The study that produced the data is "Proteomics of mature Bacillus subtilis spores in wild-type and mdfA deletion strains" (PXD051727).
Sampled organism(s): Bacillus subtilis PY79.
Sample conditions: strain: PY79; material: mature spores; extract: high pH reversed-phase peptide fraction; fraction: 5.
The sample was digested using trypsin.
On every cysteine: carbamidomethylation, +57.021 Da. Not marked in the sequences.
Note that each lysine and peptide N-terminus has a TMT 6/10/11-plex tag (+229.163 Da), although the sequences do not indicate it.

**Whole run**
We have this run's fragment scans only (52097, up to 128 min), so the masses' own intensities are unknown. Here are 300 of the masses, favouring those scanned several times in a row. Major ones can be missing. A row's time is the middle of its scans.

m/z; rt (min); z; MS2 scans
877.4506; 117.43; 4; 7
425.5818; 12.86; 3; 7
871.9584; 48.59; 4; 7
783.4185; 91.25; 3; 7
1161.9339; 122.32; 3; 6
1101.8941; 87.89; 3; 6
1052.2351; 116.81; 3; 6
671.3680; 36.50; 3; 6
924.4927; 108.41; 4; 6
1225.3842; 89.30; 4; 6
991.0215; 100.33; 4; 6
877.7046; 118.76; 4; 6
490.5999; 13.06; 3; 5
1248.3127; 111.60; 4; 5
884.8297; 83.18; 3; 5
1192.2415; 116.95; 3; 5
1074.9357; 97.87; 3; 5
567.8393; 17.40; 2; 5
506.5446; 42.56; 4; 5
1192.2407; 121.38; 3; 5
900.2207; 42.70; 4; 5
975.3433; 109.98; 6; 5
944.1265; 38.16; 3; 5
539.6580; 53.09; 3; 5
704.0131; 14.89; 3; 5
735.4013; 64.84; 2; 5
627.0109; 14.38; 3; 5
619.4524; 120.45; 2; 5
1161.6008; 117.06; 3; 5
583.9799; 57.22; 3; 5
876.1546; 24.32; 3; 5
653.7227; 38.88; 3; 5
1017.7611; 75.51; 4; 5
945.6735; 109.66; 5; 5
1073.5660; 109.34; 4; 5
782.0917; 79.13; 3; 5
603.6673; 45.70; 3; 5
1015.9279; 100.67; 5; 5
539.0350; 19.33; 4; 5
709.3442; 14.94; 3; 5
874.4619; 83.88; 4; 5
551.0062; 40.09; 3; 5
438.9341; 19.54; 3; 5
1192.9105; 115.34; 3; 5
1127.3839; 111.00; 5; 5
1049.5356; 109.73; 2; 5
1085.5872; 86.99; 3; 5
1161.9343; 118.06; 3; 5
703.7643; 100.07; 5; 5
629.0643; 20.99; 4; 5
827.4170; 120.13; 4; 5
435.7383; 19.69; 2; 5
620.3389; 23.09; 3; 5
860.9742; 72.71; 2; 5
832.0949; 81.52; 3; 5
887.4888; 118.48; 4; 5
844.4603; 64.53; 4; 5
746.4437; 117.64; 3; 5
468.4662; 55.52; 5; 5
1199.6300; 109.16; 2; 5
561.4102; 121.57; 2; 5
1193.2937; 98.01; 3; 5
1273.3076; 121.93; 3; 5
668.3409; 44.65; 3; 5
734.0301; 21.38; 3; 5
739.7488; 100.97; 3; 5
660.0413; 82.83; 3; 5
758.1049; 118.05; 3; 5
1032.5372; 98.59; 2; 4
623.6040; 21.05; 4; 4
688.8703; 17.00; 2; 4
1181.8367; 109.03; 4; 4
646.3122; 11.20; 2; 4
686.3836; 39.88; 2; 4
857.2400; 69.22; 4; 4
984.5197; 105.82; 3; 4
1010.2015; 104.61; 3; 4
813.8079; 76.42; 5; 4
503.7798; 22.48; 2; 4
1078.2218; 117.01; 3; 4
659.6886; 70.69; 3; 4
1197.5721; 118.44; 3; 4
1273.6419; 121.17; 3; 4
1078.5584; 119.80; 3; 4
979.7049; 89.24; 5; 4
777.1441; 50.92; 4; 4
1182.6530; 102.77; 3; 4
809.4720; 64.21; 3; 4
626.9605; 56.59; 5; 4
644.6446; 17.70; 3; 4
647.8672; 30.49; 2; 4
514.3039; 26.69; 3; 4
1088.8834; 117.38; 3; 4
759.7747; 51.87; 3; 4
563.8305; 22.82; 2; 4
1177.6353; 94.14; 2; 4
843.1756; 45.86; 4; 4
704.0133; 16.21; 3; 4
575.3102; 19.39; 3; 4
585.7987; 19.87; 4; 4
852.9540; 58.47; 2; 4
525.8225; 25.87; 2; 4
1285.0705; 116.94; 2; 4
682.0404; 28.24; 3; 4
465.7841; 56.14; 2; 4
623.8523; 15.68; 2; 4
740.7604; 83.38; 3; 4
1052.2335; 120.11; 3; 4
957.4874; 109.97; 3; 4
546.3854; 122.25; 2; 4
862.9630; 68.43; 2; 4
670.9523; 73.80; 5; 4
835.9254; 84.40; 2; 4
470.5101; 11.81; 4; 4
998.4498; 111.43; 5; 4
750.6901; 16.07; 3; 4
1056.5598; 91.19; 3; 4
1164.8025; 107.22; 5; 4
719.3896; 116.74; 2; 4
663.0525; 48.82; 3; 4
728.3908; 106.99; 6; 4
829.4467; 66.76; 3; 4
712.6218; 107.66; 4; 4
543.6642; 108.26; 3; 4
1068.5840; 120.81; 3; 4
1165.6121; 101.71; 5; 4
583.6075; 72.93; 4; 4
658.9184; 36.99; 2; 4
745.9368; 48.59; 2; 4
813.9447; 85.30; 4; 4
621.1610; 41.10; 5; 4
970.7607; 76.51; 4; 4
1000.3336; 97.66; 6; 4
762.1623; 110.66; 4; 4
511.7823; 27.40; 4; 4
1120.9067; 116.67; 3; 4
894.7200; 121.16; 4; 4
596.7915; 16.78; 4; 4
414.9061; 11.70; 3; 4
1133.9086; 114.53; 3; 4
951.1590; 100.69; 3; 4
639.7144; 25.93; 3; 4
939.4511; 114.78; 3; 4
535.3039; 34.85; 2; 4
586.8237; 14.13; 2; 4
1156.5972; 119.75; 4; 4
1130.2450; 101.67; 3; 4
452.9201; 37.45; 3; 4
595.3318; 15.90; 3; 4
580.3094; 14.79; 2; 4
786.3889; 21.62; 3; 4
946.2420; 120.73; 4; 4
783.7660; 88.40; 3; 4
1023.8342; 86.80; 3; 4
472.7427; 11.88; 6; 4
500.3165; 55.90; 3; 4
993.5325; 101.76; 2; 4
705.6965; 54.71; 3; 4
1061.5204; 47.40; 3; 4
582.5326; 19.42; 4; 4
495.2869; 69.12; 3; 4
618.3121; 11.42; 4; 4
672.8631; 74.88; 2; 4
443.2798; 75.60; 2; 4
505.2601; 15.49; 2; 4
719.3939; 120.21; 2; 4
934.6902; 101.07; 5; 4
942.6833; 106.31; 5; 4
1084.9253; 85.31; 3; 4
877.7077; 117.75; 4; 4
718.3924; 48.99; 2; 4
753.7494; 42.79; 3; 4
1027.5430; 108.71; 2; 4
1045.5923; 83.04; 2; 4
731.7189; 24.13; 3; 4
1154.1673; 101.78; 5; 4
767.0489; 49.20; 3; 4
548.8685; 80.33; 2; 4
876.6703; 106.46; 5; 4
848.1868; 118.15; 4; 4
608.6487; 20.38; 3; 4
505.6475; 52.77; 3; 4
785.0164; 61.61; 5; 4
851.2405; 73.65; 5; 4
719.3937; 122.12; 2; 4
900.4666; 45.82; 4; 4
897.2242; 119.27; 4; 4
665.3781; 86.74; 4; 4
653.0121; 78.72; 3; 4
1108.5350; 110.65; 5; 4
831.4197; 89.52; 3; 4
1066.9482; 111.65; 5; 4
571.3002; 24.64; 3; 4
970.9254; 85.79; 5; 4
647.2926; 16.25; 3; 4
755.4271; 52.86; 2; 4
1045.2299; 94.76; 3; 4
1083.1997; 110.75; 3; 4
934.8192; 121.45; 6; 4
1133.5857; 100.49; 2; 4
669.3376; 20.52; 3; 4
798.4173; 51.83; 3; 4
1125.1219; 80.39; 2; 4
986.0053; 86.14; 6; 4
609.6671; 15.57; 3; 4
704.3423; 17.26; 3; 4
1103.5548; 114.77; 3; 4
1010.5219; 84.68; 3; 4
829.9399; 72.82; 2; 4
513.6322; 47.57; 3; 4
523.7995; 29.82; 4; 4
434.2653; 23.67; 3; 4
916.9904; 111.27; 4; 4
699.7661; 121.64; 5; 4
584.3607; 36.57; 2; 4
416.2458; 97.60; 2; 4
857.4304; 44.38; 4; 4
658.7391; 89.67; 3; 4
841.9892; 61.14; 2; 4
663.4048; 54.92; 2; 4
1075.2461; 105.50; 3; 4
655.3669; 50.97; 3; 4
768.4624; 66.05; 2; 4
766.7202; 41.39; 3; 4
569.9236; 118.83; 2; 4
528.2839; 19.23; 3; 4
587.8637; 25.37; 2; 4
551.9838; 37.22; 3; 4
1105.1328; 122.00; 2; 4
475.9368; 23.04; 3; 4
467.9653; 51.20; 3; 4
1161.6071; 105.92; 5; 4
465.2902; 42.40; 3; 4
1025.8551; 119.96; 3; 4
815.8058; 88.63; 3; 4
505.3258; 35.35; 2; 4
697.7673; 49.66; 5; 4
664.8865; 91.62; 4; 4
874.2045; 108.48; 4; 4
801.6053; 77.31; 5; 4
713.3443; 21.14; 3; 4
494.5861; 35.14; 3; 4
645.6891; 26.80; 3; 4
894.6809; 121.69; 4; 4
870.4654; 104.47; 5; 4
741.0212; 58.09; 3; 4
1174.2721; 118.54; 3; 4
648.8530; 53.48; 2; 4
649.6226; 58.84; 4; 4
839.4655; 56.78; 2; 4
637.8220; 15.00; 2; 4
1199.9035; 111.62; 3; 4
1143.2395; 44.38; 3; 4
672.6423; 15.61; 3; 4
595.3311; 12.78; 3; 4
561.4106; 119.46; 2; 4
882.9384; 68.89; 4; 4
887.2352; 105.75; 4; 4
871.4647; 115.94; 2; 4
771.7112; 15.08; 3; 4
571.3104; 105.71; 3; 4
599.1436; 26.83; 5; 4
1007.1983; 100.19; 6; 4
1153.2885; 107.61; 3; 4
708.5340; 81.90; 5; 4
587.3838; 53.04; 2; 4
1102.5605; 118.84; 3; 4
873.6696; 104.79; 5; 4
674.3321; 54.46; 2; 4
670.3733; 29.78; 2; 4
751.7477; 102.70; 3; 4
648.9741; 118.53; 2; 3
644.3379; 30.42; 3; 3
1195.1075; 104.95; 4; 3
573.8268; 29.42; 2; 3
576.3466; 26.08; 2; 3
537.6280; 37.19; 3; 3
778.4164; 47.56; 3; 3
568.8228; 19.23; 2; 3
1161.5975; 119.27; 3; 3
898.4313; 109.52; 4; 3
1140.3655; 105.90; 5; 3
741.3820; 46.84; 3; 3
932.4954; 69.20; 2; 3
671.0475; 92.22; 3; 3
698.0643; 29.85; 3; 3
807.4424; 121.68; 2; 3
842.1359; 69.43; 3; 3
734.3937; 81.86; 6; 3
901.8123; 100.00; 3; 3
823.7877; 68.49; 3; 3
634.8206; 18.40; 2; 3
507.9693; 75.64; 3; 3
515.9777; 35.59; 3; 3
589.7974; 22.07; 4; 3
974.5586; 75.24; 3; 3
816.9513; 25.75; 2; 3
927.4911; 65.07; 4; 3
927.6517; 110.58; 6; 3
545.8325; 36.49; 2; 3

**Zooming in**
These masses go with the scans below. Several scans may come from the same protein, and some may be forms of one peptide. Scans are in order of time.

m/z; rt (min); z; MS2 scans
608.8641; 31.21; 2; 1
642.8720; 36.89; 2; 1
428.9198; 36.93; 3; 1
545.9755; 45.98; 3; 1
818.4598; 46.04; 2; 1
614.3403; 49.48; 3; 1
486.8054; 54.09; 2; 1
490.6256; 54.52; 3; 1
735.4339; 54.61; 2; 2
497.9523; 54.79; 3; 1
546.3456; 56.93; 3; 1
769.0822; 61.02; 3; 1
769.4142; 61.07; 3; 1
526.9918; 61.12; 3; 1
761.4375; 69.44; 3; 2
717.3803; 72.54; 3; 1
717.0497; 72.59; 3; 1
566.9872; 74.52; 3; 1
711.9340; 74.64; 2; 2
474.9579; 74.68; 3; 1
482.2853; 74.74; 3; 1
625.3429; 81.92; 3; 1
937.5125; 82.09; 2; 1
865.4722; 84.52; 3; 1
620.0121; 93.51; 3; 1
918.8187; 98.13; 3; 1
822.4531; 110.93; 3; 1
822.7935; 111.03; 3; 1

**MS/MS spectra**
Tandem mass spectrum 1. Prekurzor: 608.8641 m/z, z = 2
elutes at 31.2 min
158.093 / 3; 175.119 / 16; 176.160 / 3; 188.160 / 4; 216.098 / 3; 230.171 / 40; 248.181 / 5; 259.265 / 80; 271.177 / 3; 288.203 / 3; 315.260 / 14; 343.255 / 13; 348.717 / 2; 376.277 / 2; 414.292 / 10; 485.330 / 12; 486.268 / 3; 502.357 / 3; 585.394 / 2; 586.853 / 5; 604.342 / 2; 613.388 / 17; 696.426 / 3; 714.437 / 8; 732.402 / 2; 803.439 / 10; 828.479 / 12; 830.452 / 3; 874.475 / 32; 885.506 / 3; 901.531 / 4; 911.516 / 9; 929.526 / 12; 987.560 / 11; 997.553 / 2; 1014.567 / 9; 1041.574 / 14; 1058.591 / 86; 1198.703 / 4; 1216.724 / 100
Best candidate: IAAQTNTIR
Match confidence: 99%
Matched peaks:
158.09: y1-17
175.12: y1
230.17: intact tag
271.18: y2-17
288.20: y2
315.26: a1
343.26: b1
414.29: b2
485.33: b3
486.27: y4-17
585.39: a4
604.34: y5
613.39: b4
696.43: b5-18
714.44: b5
732.40: y6
803.44: y7
828.48: b6
874.48: y8
901.53: a7
911.52: b7-18
929.53: b7
1216.72: parent

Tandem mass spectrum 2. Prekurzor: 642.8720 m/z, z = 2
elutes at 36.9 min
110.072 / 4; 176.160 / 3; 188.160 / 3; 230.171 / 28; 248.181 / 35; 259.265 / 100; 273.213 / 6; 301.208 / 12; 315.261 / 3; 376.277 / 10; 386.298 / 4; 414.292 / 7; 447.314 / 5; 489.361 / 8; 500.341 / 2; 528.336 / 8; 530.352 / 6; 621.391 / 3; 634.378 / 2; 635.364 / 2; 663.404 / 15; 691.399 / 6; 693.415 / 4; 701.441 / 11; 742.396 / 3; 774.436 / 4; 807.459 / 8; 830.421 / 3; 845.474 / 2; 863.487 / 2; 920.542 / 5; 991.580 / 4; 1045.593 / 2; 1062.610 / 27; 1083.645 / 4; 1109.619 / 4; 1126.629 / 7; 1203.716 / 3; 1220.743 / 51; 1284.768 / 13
Best candidate: AINYM(ox)AK
Match confidence: 90%
Matched peaks:
230.17: intact tag
273.21: a1
301.21: b1
376.28: y1
386.30: a2
414.29: b2
447.31: y2
500.34: a3
528.34: b3
530.35: y3-64
663.40: a4
691.40: b4
693.42: y4-64
774.44: b5-64
807.46: y5-64
845.47: b6-64
920.54: y6-64

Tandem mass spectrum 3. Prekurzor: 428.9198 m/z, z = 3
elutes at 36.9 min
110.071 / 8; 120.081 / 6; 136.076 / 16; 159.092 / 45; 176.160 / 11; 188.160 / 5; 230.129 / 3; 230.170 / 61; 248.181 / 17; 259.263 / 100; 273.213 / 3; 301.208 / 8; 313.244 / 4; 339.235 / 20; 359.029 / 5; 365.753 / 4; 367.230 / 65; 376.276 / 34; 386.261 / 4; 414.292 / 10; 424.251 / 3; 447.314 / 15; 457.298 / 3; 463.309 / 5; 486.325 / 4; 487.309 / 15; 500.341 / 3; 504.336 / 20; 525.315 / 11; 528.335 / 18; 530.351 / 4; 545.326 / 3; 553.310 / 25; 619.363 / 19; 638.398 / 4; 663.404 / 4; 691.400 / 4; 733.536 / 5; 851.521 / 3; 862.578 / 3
The same neutral mass as scan 2, at another charge and at about the same time. Shared peaks include that scan's b1, b2, b3, b4, y1 and y2.
Best candidate: AINYM(ox)AK
Match confidence: 99%
Matched peaks:
136.08: immonium Y
230.17: intact tag
273.21: a1
301.21: b1
376.28: y1
414.29: b2
447.31: y2
500.34: a3
528.34: b3
530.35: y3-64
663.40: a4
691.40: b4

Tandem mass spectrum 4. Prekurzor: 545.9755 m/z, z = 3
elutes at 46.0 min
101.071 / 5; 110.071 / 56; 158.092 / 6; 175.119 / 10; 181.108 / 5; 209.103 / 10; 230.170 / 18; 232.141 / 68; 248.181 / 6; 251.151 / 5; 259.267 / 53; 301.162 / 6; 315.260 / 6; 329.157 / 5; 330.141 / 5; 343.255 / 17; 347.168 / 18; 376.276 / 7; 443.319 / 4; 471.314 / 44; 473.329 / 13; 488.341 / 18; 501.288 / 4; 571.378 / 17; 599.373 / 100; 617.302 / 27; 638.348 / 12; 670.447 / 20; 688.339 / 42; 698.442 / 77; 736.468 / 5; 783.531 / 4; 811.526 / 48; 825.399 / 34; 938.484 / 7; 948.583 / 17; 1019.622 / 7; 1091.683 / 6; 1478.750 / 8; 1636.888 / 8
Best candidate: IQQVIHAAAQN(deam)GR
Match confidence: 99%
Matched peaks:
101.07: immonium Q
110.07: immonium H
158.09: y1-17
175.12: y1
181.11: HA-28 internal
209.10: HA internal
230.17: intact tag
232.14: y2
251.15: IH internal
315.26: a1
329.16: y3-18
330.14: y3-17
343.26: b1
347.17: y3
443.32: a2
471.31: b2
571.38: a3
599.37: b3
617.30: y6
670.45: a4
688.34: y7
698.44: b4
783.53: a5
811.53: b5
825.40: y8
938.48: y9
948.58: b6
1019.62: b7

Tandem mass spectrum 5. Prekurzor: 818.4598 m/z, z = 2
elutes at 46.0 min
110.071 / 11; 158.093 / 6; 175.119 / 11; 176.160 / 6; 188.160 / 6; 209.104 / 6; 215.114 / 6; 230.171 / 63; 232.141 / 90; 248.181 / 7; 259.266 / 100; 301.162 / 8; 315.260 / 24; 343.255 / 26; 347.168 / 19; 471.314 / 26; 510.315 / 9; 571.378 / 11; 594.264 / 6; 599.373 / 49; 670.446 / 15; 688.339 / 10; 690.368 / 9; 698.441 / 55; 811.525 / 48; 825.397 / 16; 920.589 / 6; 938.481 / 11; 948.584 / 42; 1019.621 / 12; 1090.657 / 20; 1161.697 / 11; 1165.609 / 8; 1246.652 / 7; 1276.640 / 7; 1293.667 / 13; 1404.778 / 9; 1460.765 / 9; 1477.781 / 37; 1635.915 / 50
Same neutral mass as scan 4, in a different charge state and at about the same time. Shared peaks include that scan's b6, b7, y1, y2, y3, y7, y8 and y9.
Best candidate: IQQVIHAAAQN(deam)GR
Match confidence: 99%
Matched peaks:
110.07: immonium H
158.09: y1-17
175.12: y1
209.10: HA internal
215.11: y2-17
230.17: intact tag
232.14: y2
315.26: a1
343.26: b1
347.17: y3
471.31: b2
510.32: b7(2+)
571.38: a3
599.37: b3
670.45: a4
688.34: y7
698.44: b4
811.53: b5
825.40: y8
920.59: a6
938.48: y9
948.58: b6
1019.62: b7
1090.66: b8
1161.70: b9
1165.61: y11
1276.64: y12-17
1293.67: y12
1404.78: b11
1635.92: parent

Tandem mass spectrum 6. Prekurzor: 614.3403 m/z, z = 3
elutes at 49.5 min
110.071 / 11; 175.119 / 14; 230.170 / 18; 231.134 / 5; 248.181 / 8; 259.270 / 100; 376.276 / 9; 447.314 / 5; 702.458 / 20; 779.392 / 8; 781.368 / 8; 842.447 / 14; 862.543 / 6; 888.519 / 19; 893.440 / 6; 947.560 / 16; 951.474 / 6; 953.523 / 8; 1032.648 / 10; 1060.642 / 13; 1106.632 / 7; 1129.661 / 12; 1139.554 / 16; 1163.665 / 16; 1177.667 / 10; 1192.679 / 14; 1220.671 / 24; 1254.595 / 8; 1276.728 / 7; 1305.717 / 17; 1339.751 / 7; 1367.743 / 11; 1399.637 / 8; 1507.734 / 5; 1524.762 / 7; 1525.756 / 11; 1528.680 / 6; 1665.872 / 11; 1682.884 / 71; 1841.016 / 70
Best candidate: KDSTGICFIGER
Match confidence: 99%
Matched peaks:
175.12: y1
230.17: intact tag
702.46: b2
781.37: y6
947.56: b5
951.47: y8
1032.65: a6
1060.64: b6
1139.55: y10
1192.68: a7
1220.67: b7
1339.75: a8
1367.74: b8
1841.02: parent

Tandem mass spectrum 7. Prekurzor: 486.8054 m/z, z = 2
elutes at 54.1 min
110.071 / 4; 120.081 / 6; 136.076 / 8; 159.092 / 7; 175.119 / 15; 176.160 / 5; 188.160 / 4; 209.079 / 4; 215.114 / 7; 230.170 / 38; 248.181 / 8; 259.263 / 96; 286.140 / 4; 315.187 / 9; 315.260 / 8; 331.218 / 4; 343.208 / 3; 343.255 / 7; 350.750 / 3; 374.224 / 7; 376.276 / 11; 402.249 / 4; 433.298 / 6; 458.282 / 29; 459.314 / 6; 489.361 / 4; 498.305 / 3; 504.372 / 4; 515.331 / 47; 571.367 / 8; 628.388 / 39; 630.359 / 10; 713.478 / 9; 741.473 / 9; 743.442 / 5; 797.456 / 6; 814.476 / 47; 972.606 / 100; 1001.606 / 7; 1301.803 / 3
Best candidate: IDLGLGR
Match confidence: 99%
Matched peaks:
175.12: y1
215.11: y2-17
230.17: intact tag
286.14: DLG internal
315.26: a1
343.26: b1
402.25: y4
458.28: b2
498.31: y5-17
515.33: y5
571.37: b3
628.39: b4
630.36: y6
713.48: a5
741.47: b5
972.61: parent

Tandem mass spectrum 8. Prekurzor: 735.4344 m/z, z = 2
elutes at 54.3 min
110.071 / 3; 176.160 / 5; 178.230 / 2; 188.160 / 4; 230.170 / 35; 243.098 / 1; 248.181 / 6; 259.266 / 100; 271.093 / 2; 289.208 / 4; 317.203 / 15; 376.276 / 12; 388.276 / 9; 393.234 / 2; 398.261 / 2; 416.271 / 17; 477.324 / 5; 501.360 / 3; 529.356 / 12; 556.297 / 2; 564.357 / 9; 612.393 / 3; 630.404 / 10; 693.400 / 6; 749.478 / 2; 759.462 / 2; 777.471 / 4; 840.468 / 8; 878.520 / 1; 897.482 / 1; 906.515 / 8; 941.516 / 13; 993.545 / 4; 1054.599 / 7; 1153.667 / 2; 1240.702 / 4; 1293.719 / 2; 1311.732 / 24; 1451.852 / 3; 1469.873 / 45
Best candidate: SVITFESTK
Match confidence: 99%
Matched peaks:
230.17: intact tag
289.21: a1
317.20: b1
376.28: y1
388.28: a2
398.26: b2-18
416.27: b2
477.32: y2
501.36: a3
529.36: b3
564.36: y3
612.39: b4-18
630.40: b4
693.40: y4
749.48: a5
759.46: b5-18
777.47: b5
840.47: y5
878.52: a6
906.52: b6
941.52: y6
993.55: b7
1054.60: y7
1153.67: y8
1469.87: parent

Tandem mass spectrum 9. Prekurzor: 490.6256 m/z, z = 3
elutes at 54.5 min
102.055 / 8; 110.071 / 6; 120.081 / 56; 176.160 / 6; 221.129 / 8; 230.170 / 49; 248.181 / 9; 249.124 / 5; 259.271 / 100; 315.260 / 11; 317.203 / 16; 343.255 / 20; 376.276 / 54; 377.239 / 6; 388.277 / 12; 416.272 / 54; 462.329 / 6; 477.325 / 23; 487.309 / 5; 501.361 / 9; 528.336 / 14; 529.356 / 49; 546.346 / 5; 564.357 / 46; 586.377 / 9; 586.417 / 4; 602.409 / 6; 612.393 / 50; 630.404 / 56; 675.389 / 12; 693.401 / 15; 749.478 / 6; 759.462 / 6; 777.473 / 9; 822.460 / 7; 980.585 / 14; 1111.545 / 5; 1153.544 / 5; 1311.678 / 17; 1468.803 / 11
The same neutral mass as scan 8, at another charge and at about the same time. Shared peaks include scan 8's b2, b3, b4, b5, y1, y2, y3 and y4.
Best candidate: SVITFESTK
Match confidence: 99%
Matched peaks:
102.06: immonium E
120.08: immonium F
221.13: TF-28 internal
230.17: intact tag
249.12: TF internal
317.20: b1
376.28: y1
388.28: a2
416.27: b2
477.33: y2
501.36: a3
529.36: b3
546.35: y3-18
564.36: y3
602.41: a4
612.39: b4-18
630.40: b4
675.39: y4-18
693.40: y4
749.48: a5
759.46: b5-18
777.47: b5
822.46: y5-18

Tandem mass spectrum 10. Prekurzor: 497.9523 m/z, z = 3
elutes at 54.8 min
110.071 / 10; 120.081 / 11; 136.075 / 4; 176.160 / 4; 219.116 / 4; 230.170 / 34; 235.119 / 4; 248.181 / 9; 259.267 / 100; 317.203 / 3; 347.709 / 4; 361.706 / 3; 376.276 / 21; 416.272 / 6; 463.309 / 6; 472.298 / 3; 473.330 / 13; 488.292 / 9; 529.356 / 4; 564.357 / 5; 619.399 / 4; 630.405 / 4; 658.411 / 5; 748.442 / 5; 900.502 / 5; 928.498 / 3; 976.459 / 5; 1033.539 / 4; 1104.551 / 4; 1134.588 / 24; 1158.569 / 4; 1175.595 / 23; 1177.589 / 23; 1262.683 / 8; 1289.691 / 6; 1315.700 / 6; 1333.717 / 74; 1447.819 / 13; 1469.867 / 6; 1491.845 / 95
Best candidate: SVITFESTK with a sodium ion in place of a proton (+21.982 Da) (unlocalised)
Match confidence: 40%
Matched peaks:
120.08: immonium F
230.17: intact tag
317.20: b1
376.28: y1
416.27: b2
529.36: b3
564.36: y3
630.41: b4
900.50: a6
928.50: b6
1491.85: parent

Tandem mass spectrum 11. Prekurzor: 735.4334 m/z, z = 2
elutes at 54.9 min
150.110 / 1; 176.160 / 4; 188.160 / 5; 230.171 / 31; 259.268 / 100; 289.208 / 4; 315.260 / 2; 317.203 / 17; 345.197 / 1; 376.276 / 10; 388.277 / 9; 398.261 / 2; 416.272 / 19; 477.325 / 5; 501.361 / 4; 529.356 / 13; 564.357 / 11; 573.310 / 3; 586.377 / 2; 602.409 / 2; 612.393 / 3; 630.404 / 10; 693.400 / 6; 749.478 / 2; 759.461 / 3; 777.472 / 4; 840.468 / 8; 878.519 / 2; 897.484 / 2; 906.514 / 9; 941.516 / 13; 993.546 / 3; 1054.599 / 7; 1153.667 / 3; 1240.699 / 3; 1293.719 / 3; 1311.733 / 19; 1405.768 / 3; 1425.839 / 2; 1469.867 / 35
The same precursor as scan 8. Recurring here: scan 8's y1, y2, y3, y4, y5, y6, y7 and y8.
Best candidate: SVITFESTK
Match confidence: 99%
Matched peaks:
230.17: intact tag
289.21: a1
317.20: b1
376.28: y1
388.28: a2
398.26: b2-18
416.27: b2
477.33: y2
501.36: a3
529.36: b3
564.36: y3
602.41: a4
612.39: b4-18
630.40: b4
693.40: y4
749.48: a5
759.46: b5-18
777.47: b5
840.47: y5
878.52: a6
906.51: b6
941.52: y6
993.55: b7
1054.60: y7
1153.67: y8
1469.87: parent

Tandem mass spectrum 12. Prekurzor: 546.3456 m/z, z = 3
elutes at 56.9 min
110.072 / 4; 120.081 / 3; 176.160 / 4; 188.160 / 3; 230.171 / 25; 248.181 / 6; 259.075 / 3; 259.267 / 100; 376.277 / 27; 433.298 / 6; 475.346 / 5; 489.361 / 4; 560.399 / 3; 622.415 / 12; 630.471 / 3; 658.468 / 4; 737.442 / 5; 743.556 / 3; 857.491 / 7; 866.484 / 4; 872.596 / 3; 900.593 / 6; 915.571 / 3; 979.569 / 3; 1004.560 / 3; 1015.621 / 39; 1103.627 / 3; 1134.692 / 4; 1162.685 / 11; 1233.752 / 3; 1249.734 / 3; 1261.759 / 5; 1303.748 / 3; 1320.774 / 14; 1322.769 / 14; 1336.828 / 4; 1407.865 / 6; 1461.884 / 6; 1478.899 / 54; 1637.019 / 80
Best candidate: AKLEDFVK
Match confidence: 99%
Matched peaks:
120.08: immonium F
230.17: intact tag
376.28: y1
475.35: y2
622.42: y3
630.47: a2
658.47: b2
737.44: y4
743.56: a3
866.48: y5
872.60: a4
900.59: b4
979.57: y6
1015.62: b5
1134.69: a6
1162.69: b6
1261.76: b7
1336.83: y7
1637.02: parent

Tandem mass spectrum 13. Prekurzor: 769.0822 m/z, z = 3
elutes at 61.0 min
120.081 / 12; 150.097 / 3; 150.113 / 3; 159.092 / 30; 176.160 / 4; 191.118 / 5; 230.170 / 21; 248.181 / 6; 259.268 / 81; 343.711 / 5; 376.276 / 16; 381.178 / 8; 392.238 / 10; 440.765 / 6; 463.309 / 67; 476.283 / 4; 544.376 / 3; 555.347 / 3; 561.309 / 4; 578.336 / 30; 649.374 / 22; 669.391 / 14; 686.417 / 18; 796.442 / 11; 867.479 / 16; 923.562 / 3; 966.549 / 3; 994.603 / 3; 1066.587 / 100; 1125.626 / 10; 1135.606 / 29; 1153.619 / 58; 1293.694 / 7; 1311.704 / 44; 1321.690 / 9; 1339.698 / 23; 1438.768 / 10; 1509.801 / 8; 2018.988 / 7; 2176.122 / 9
Best candidate: RSVNPPADSWVAFAN(deam)SK
Match confidence: 99%
Matched peaks:
120.08: immonium F
159.09: immonium W
230.17: intact tag
343.71: b4(2+)
376.28: y1
381.18: PPAD internal
392.24: b5(2+)
440.77: b6(2+)
463.31: y2
476.28: b7(2+)
544.38: a3
555.35: b3-17
561.31: y3-17
578.34: y3
649.37: y4
669.39: b4-17
686.42: b4
796.44: y5
867.48: y6
966.55: y7
1066.59: b8
1125.63: a9
1135.61: b9-18
1153.62: b9
1311.70: a10
1321.69: b10-18
1339.70: b10
1438.77: b11
1509.80: b12

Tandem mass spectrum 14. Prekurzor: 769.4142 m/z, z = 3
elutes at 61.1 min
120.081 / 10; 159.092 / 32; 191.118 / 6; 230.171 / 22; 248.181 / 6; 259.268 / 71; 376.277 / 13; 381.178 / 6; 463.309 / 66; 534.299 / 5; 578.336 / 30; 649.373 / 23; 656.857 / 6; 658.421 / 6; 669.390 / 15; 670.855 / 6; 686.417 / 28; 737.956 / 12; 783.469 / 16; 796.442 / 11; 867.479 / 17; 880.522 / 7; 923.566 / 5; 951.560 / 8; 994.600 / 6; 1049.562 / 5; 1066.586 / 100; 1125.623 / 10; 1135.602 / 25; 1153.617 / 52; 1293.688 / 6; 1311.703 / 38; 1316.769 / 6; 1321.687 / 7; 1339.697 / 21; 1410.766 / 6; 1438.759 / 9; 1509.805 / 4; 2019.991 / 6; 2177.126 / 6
Best candidate: RSVNPPADSWVAFAN(deam)SK at M+1
Match confidence: 90%
Matched peaks:
120.08: immonium F
159.09: immonium W
230.17: intact tag
376.28: y1
381.18: PPAD internal
463.31: y2
578.34: y3
649.37: y4
658.42: a4
669.39: b4-17
686.42: b4
783.47: b5
796.44: y5
867.48: y6
880.52: b6
923.57: a7
951.56: b7
1049.56: b8-17
1066.59: b8
1125.62: a9
1135.60: b9-18
1153.62: b9
1311.70: a10
1321.69: b10-18
1339.70: b10
1410.77: a11
1438.76: b11
1509.81: b12

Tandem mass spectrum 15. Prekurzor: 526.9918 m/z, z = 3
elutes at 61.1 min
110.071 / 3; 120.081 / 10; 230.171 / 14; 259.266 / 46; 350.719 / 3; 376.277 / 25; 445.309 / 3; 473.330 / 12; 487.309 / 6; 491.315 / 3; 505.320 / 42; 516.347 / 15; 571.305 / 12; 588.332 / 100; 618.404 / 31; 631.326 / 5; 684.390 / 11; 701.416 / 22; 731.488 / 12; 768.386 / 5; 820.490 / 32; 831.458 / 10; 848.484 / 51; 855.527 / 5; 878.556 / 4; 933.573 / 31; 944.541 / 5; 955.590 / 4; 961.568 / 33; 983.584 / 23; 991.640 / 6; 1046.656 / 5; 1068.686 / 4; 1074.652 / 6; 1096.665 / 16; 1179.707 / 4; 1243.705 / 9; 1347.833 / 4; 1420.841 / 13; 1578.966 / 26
Best candidate: RSDIFLIEK
Match confidence: 99%
Matched peaks:
120.08: immonium F
230.17: intact tag
376.28: y1
445.31: a2
487.31: y2-18
505.32: y2
571.31: b3-17
588.33: b3
618.40: y3
684.39: b4-17
701.42: b4
731.49: y4
820.49: a5
831.46: b5-17
848.48: b5
878.56: y5
933.57: a6
944.54: b6-17
961.57: b6
991.64: y6
1046.66: a7
1074.65: b7
1578.97: parent

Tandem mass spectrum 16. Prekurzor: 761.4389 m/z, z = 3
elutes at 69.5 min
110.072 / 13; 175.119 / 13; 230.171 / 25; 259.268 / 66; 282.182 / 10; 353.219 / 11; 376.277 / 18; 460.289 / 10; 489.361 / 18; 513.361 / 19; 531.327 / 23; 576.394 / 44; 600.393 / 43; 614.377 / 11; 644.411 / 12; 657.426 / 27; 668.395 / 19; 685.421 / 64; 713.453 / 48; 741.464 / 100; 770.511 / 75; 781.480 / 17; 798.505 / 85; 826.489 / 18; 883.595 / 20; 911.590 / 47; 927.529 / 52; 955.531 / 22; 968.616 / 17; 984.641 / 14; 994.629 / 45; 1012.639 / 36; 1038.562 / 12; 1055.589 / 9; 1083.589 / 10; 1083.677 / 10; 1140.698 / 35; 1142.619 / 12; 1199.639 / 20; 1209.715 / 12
Best candidate: REVAIITAGSQGEPLAALTR
Match confidence: 99%
Matched peaks:
175.12: y1
230.17: intact tag
282.18: PLA internal
353.22: PLAA internal
460.29: y4
531.33: y5
644.41: y6
657.43: a4
668.40: b4-17
685.42: b4
741.46: y7
770.51: a5
781.48: b5-17
798.51: b5
883.60: a6
911.59: b6
927.53: y9
984.64: a7
994.63: b7-18
1012.64: b7
1038.56: y10-17
1055.59: y10
1083.68: b8
1140.70: b9
1142.62: y11
1199.64: y12
1209.72: b10-18

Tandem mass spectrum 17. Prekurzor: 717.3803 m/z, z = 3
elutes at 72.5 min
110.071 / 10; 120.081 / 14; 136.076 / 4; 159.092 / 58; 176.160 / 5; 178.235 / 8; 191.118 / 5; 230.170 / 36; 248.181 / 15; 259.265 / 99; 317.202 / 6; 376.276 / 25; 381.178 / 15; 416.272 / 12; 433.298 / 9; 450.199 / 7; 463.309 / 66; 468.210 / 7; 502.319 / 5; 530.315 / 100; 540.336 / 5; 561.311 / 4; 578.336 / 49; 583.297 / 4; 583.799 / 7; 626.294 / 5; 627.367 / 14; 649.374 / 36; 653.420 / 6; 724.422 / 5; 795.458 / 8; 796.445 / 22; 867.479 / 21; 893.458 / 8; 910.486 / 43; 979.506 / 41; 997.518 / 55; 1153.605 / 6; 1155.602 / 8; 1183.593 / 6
Best candidate: SVNPPADSWVAFAN(deam)SK at M+1
Match confidence: 90%
Matched peaks:
120.08: immonium F
159.09: immonium W
230.17: intact tag
317.20: b1
376.28: y1
381.18: PPAD internal
416.27: b2
463.31: y2
468.21: PPADS internal
502.32: a3
530.32: b3
561.31: y3-17
578.34: y3
627.37: b4
649.37: y4
724.42: b5
795.46: b6
796.45: y5
867.48: y6
893.46: b7-17
910.49: b7
979.51: b8-18
997.52: b8
1155.60: a9
1183.59: b9

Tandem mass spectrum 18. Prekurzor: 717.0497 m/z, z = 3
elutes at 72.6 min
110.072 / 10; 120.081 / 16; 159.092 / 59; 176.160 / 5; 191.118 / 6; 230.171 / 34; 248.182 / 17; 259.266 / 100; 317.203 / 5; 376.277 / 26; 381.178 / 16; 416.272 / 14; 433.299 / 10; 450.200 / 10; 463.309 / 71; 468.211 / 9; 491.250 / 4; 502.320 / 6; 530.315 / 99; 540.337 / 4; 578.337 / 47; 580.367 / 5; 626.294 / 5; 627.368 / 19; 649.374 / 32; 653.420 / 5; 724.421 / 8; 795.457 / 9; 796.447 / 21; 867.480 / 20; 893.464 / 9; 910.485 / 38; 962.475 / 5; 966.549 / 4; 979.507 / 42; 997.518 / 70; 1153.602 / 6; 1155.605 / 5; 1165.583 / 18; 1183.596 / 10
Relative to scan 13, this peptide measures about 156.10 Da lighter. The peaks in common include scan 13's y1, y2, y3, y4, y5, y6 and y7. Moved by the same mass: that scan's b4 to 530.32 (b3 here), b8 to 910.49 (b7 here), b9 to 997.52 (b8 here), b10 to 1183.60 (b9 here).
Best candidate: SVNPPADSWVAFAN(deam)SK
Match confidence: 99%
Matched peaks:
120.08: immonium F
159.09: immonium W
230.17: intact tag
317.20: b1
376.28: y1
381.18: PPAD internal
416.27: b2
463.31: y2
468.21: PPADS internal
502.32: a3
530.32: b3
578.34: y3
627.37: b4
649.37: y4
724.42: b5
795.46: b6
796.45: y5
867.48: y6
893.46: b7-17
910.49: b7
966.55: y7
979.51: b8-18
997.52: b8
1155.61: a9
1165.58: b9-18
1183.60: b9

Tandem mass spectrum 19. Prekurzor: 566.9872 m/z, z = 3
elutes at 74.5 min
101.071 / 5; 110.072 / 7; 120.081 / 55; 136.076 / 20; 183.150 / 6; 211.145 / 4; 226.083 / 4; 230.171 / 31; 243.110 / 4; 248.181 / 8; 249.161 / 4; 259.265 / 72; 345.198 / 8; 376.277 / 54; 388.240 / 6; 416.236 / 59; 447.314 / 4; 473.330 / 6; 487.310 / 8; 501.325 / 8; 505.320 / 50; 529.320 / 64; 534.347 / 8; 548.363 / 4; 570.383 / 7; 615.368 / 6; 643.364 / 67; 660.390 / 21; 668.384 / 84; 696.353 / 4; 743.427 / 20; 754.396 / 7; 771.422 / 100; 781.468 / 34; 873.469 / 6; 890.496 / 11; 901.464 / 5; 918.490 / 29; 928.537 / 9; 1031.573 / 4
Best candidate: DALNQFLYEK
Match confidence: 99%
Matched peaks:
101.07: immonium Q
120.08: immonium F
136.08: immonium Y
230.17: intact tag
243.11: NQ internal
345.20: b1
376.28: y1
388.24: a2
416.24: b2
487.31: y2-18
501.33: a3
505.32: y2
529.32: b3
615.37: a4
643.36: b4
668.38: y3
743.43: a5
754.40: b5-17
771.42: b5
781.47: y4
890.50: a6
901.46: b6-17
918.49: b6
928.54: y5
1031.57: b7

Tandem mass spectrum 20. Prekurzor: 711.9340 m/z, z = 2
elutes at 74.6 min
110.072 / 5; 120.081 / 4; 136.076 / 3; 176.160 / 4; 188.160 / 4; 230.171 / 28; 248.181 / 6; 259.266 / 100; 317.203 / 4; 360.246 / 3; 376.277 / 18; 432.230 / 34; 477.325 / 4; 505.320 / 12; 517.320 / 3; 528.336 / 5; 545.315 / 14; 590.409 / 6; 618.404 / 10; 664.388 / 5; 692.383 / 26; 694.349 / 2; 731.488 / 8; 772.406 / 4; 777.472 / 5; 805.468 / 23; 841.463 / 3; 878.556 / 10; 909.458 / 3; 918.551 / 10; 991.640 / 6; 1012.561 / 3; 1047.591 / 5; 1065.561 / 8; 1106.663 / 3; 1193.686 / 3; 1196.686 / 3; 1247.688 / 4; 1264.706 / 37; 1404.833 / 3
Compared with scan 15, this peptide measures about 156.10 Da lighter. The peaks in common include scan 15's y1, y2, y3, y4, y5 and y6. Moved by the same mass: scan 15's b3 to 432.23 (b2 here), b4 to 545.32 (b3 here), b5 to 692.38 (b4 here), b6 to 805.47 (b5 here), b7 to 918.55 (b6 here).
Best candidate: SDIFLIEK
Match confidence: 99%
Matched peaks:
120.08: immonium F
230.17: intact tag
317.20: b1
376.28: y1
432.23: b2
505.32: y2
517.32: a3
545.32: b3
618.40: y3
664.39: a4
692.38: b4
731.49: y4
777.47: a5
805.47: b5
878.56: y5
918.55: b6
991.64: y6
1047.59: b7
1106.66: y7

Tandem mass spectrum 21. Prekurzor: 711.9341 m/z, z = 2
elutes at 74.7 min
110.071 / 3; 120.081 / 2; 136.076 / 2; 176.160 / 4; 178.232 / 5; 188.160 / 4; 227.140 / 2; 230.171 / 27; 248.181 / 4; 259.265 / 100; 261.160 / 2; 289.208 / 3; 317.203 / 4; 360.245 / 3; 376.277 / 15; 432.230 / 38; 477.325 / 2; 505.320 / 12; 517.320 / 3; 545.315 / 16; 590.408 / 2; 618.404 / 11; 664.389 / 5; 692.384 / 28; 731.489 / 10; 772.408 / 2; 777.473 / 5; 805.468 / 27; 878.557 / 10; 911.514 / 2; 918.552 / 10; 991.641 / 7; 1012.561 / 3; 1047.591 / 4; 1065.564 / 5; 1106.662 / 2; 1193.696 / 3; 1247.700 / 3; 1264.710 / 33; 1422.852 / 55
Same precursor as scan 20 and at about the same time. Recurring here: that scan's b7, y1, y2, y3, y4, y5, y6 and y7.
Best candidate: SDIFLIEK
Match confidence: 99%
Matched peaks:
120.08: immonium F
230.17: intact tag
261.16: IF internal
289.21: a1
317.20: b1
376.28: y1
432.23: b2
505.32: y2
517.32: a3
545.32: b3
618.40: y3
664.39: a4
692.38: b4
731.49: y4
777.47: a5
805.47: b5
878.56: y5
918.55: b6
991.64: y6
1047.59: b7
1106.66: y7

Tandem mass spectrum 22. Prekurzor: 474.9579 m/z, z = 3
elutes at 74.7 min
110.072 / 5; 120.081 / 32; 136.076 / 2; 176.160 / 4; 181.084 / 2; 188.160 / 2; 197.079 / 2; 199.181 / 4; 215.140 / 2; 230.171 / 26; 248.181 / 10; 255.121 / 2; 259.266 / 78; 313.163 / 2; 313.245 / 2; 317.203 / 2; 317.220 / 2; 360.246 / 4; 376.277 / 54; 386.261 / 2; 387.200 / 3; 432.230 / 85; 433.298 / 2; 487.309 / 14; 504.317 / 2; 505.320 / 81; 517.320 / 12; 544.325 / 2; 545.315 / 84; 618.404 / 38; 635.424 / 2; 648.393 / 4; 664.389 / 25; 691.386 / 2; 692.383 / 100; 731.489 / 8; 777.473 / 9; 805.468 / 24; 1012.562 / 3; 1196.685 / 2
Same neutral mass as scan 20, at another charge and at about the same time. Recurring here: that scan's b2, b3, b4, b5, y1, y2, y3 and y4.
Best candidate: SDIFLIEK
Match confidence: 99%
Matched peaks:
120.08: immonium F
230.17: intact tag
317.20: b1
376.28: y1
432.23: b2
487.31: y2-18
505.32: y2
517.32: a3
545.32: b3
618.40: y3
664.39: a4
692.38: b4
731.49: y4
777.47: a5
805.47: b5

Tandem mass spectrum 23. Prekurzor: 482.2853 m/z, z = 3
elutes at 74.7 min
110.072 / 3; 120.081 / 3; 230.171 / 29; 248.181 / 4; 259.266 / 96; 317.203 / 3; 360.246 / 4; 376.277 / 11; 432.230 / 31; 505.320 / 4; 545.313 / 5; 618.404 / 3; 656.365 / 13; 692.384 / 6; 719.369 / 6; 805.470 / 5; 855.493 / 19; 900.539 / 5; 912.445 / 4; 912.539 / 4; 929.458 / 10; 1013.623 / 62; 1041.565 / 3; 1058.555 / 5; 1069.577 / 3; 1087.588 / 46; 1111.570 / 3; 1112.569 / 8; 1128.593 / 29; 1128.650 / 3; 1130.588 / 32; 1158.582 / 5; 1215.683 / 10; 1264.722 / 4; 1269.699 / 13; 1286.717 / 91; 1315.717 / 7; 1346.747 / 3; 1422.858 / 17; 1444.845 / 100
Compared with scan 21, the neutral mass is about 21.98 Da heavier. The peaks in common include scan 21's b1, b2, b3, b4, b5 and y1. Shifted by that mass: scan 21's b7 to 1069.58, y5 to 900.54, y6 to 1013.62, y7 to 1128.65.
Best candidate: SDIFLIEK, carrying a sodium ion in place of a proton (+21.982 Da) at an undetermined site
Match confidence: 90%
Matched peaks:
120.08: immonium F
230.17: intact tag
317.20: b1
376.28: y1
432.23: b2
545.31: b3
692.38: b4
805.47: b5
900.54: y5
1013.62: y6
1069.58: b7
1128.65: y7
1444.85: parent

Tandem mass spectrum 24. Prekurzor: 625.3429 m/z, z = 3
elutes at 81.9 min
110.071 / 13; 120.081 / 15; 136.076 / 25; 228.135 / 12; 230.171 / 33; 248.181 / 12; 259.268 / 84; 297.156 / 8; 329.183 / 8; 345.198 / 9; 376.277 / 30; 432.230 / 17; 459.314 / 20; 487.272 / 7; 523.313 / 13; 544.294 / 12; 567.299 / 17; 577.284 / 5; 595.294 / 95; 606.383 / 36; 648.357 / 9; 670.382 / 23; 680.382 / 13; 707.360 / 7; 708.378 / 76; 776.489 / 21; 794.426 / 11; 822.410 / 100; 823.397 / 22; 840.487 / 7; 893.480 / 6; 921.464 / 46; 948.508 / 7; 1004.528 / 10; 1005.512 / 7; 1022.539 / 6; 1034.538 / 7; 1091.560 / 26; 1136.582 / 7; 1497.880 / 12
Best candidate: EQGYDVIGIFM(ox)K
Match confidence: 99%
Matched peaks:
120.08: immonium F
136.08: immonium Y
230.17: intact tag
376.28: y1
459.31: y2-64
487.27: b2
523.31: y2
544.29: b3
606.38: y3-64
670.38: y3
707.36: b4
776.49: y5-64
840.49: y5
1034.54: b7
1091.56: b8

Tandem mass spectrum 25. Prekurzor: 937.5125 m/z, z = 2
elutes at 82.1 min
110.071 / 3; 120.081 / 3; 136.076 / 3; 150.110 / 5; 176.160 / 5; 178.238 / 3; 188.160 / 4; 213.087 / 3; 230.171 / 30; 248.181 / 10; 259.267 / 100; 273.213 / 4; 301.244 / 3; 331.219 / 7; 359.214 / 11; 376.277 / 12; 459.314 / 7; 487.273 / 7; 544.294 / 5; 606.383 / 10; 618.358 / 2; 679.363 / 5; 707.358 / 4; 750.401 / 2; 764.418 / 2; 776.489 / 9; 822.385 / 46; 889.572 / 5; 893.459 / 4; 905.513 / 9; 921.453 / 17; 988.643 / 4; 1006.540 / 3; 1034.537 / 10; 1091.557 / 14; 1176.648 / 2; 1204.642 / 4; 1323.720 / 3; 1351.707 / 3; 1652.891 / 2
The same neutral mass as scan 24, in a different charge state and at about the same time. The peaks in common include that scan's b2, b3, b4, b7, b8 and y1.
Best candidate: EQGYDVIGIFM(ox)K
Match confidence: 99%
Matched peaks:
120.08: immonium F
136.08: immonium Y
230.17: intact tag
331.22: a1
359.21: b1
376.28: y1
459.31: y2-64
487.27: b2
544.29: b3
606.38: y3-64
679.36: a4
707.36: b4
776.49: y5-64
822.39: b5
889.57: y6-64
893.46: a6
905.51: parent-64(2+)
921.45: b6
988.64: y7-64
1006.54: a7
1034.54: b7
1091.56: b8
1176.65: a9
1204.64: b9
1323.72: a10
1351.71: b10

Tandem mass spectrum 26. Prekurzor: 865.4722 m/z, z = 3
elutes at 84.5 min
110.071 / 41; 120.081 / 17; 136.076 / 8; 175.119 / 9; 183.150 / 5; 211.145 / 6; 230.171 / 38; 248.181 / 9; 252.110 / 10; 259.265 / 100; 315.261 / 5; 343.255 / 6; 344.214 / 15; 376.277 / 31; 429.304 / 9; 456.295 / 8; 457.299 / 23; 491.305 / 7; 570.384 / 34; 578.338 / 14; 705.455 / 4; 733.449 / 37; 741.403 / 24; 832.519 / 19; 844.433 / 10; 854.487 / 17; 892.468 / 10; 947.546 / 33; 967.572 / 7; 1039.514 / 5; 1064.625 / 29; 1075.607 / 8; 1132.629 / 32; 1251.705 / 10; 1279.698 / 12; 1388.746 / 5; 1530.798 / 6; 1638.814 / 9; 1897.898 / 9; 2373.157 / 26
Best candidate: NILYVDQGFHNPLLYSDK
Match confidence: 99%
Matched peaks:
110.07: immonium H
120.08: immonium F
136.08: immonium Y
183.15: PL-28 internal
211.15: PL internal
230.17: intact tag
252.11: HN internal
344.21: b1
376.28: y1
429.30: a2
457.30: b2
491.31: y2
570.38: b3
578.34: y3
705.46: a4
733.45: b4
741.40: y4
832.52: b5
854.49: y5
947.55: b6
967.57: y6
1064.63: y7
1075.61: b7
1132.63: b8
1251.71: a9
1279.70: b9
1530.80: b11

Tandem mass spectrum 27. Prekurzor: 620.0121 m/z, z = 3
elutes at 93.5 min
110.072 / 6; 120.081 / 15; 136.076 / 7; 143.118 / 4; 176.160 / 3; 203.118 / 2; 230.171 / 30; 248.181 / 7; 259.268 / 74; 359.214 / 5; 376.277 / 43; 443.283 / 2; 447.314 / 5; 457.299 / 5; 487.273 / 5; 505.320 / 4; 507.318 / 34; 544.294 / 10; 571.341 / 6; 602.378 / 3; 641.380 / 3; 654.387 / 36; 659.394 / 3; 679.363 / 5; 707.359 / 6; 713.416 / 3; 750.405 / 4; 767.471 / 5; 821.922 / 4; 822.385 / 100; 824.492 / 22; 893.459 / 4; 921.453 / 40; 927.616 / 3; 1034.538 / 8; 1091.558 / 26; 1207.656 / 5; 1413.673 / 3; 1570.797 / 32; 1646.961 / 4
Relative to scan 24, this peptide measures about 15.99 Da lighter. Shared peaks include scan 24's b2, b3, b4, b7, b8 and y1. Moved by the same mass: that scan's y2 to 507.32, y3 to 654.39, y5 to 824.49.
Best candidate: EQGYDVIGIFMK
Match confidence: 99%
Matched peaks:
120.08: immonium F
136.08: immonium Y
230.17: intact tag
359.21: b1
376.28: y1
487.27: b2
507.32: y2
544.29: b3
654.39: y3
679.36: a4
707.36: b4
750.41: y11(2+)
767.47: y4
822.39: b5
824.49: y5
893.46: a6
921.45: b6
1034.54: b7
1091.56: b8

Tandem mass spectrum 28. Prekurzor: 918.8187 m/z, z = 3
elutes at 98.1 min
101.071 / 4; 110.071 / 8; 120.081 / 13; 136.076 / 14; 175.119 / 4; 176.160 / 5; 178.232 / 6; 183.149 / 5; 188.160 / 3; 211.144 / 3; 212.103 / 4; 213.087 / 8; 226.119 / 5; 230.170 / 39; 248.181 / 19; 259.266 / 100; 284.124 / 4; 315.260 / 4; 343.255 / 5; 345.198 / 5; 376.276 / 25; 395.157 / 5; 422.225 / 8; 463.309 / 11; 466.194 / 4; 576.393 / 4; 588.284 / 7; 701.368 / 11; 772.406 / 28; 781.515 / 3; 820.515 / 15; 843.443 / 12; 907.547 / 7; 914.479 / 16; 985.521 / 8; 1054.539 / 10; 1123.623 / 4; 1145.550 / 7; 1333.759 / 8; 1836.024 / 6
Best candidate: N(deam)NEIAAAACYLPLSESPFISK
Match confidence: 95%
Matched peaks:
120.08: immonium F
136.08: immonium Y
183.15: LP-28 internal
211.14: LP internal
230.17: intact tag
345.20: b1
376.28: y1
463.31: y2
576.39: y3
588.28: b3
701.37: b4
772.41: b5
820.52: y5
843.44: b6
907.55: y6
914.48: b7
985.52: b8
1123.62: y8
1145.55: b9
1333.76: y10

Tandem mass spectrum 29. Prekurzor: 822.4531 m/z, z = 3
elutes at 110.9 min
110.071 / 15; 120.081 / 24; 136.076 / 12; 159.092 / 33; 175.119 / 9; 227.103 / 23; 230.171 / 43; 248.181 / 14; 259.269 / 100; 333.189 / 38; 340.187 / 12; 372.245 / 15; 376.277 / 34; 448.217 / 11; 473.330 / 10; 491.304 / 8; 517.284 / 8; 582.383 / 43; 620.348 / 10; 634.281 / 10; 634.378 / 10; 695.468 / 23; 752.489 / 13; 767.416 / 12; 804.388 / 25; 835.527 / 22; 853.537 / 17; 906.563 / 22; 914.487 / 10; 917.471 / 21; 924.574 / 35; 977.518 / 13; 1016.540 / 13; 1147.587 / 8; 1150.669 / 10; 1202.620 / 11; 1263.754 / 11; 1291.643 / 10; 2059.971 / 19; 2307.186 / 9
Best candidate: AAPLIGTAPELWVLGLGEN(deam)SAR
Match confidence: 99%
Matched peaks:
159.09: immonium W
175.12: y1
227.10: PE internal
230.17: intact tag
333.19: y3
340.19: PEL internal
372.25: b2
448.22: y4
582.38: b4
634.28: y6
695.47: b5
752.49: b6
804.39: y8
835.53: b7-18
853.54: b7
906.56: b8-18
917.47: y9
924.57: b8
1016.54: y10
1150.67: b10
1202.62: y11
1263.75: b11

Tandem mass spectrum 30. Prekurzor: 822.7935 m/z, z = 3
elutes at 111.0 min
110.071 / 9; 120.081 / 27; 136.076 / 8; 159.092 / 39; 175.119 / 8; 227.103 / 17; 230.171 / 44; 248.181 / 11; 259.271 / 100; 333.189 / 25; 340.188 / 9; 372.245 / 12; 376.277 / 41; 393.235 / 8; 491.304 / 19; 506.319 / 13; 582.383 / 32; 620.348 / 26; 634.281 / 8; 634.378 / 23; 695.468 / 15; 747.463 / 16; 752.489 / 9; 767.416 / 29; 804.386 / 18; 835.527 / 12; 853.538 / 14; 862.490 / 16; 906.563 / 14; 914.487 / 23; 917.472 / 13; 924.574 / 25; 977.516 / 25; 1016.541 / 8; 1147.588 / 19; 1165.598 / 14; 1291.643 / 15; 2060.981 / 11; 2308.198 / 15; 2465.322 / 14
Best candidate: AAPLIGTAPELWVLGLGEN(deam)SAR at M+1
Match confidence: 90%
Matched peaks:
159.09: immonium W
175.12: y1
230.17: intact tag
333.19: y3
340.19: PEL internal
372.25: b2
582.38: b4
634.28: y6
695.47: b5
752.49: b6
804.39: y8
835.53: b7-18
853.54: b7
906.56: b8-18
917.47: y9
924.57: b8
1016.54: y10

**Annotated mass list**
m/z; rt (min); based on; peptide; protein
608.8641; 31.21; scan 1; IAAQTNTIR; yceB
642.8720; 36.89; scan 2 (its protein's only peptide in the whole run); AINYM(ox)AK; cdaA (rests on one peptide)
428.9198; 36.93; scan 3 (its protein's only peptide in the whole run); AINYM(ox)AK; cdaA (rests on one peptide)
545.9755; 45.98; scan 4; IQQVIHAAAQN(deam)GR; rnjB
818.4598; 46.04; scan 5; IQQVIHAAAQN(deam)GR; rnjB
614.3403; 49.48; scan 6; KDSTGICFIGER; mnmA
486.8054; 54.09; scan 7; IDLGLGR; yvbT (or a close relative)
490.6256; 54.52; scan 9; SVITFESTK; rnjB
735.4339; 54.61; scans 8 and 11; SVITFESTK; rnjB
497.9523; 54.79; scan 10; SVITFESTK with a sodium ion in place of a proton (+21.982 Da); the site is not settled (only a guess); rnjB, if the peptide is right
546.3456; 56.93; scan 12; AKLEDFVK; yvbT
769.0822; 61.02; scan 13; RSVNPPADSWVAFAN(deam)SK; yktB
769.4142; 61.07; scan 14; RSVNPPADSWVAFAN(deam)SK at M+1; yktB
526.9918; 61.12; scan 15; RSDIFLIEK; rnjB
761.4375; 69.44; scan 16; REVAIITAGSQGEPLAALTR; rnjB
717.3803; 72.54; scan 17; SVNPPADSWVAFAN(deam)SK at M+1; yktB
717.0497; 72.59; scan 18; SVNPPADSWVAFAN(deam)SK; yktB
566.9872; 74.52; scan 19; DALNQFLYEK; rnjB
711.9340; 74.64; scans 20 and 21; SDIFLIEK; rnjB
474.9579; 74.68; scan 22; SDIFLIEK; rnjB
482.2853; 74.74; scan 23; SDIFLIEK with a sodium ion in place of a proton (+21.982 Da); the site is not settled; rnjB
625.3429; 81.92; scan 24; EQGYDVIGIFM(ox)K; mnmA
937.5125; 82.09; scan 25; EQGYDVIGIFM(ox)K; mnmA
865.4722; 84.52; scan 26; NILYVDQGFHNPLLYSDK; mnmA
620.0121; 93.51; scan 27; EQGYDVIGIFMK; mnmA
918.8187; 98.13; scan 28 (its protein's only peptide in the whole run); N(deam)NEIAAAACYLPLSESPFISK; cdaA (rests on one peptide)
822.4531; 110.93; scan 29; AAPLIGTAPELWVLGLGEN(deam)SAR; yceB
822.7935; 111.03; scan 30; AAPLIGTAPELWVLGLGEN(deam)SAR at M+1; yceB

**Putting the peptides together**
- Scans 1, 29 and 30: 2 peptides of Uncharacterized protein YceB (yceB, O34504). These scans cover residues 63-71 and 157-178 of its 331 residues.
- Scans 2, 3 and 28: 2 peptides of Cyclic di-AMP synthase CdaA (cdaA, Q45589). These scans cover residues 119-125 and 178-198 of its 273 residues.
- Scans 4, 5, 8, 9, 11, 15, 16, 19, 20, 21, 22 and 23: 6 peptides of Ribonuclease J2 (rnjB, O31760). These scans cover residues 126-134, 239-251, 292-311, 410-418 and 532-541 of its 555 residues. Scan 10 may belong here too.
- Scans 6, 24, 25, 26 and 27: 3 peptides of tRNA-specific 2-thiouridylase MnmA (mnmA, O35020). These scans cover residues 29-40, 194-205 and 266-283 of its 371 residues.
- Scans 7 and 12: 2 peptides of Uncharacterized protein YvbT (yvbT, O32254). These scans cover residues 109-115 and 296-303 of its 336 residues. 1 of the peptides could also come from a close relative.
- Scans 13, 14, 17 and 18: 2 peptides of UPF0637 protein YktB (yktB, Q45498). These scans cover residues 63-79 of its 212 residues.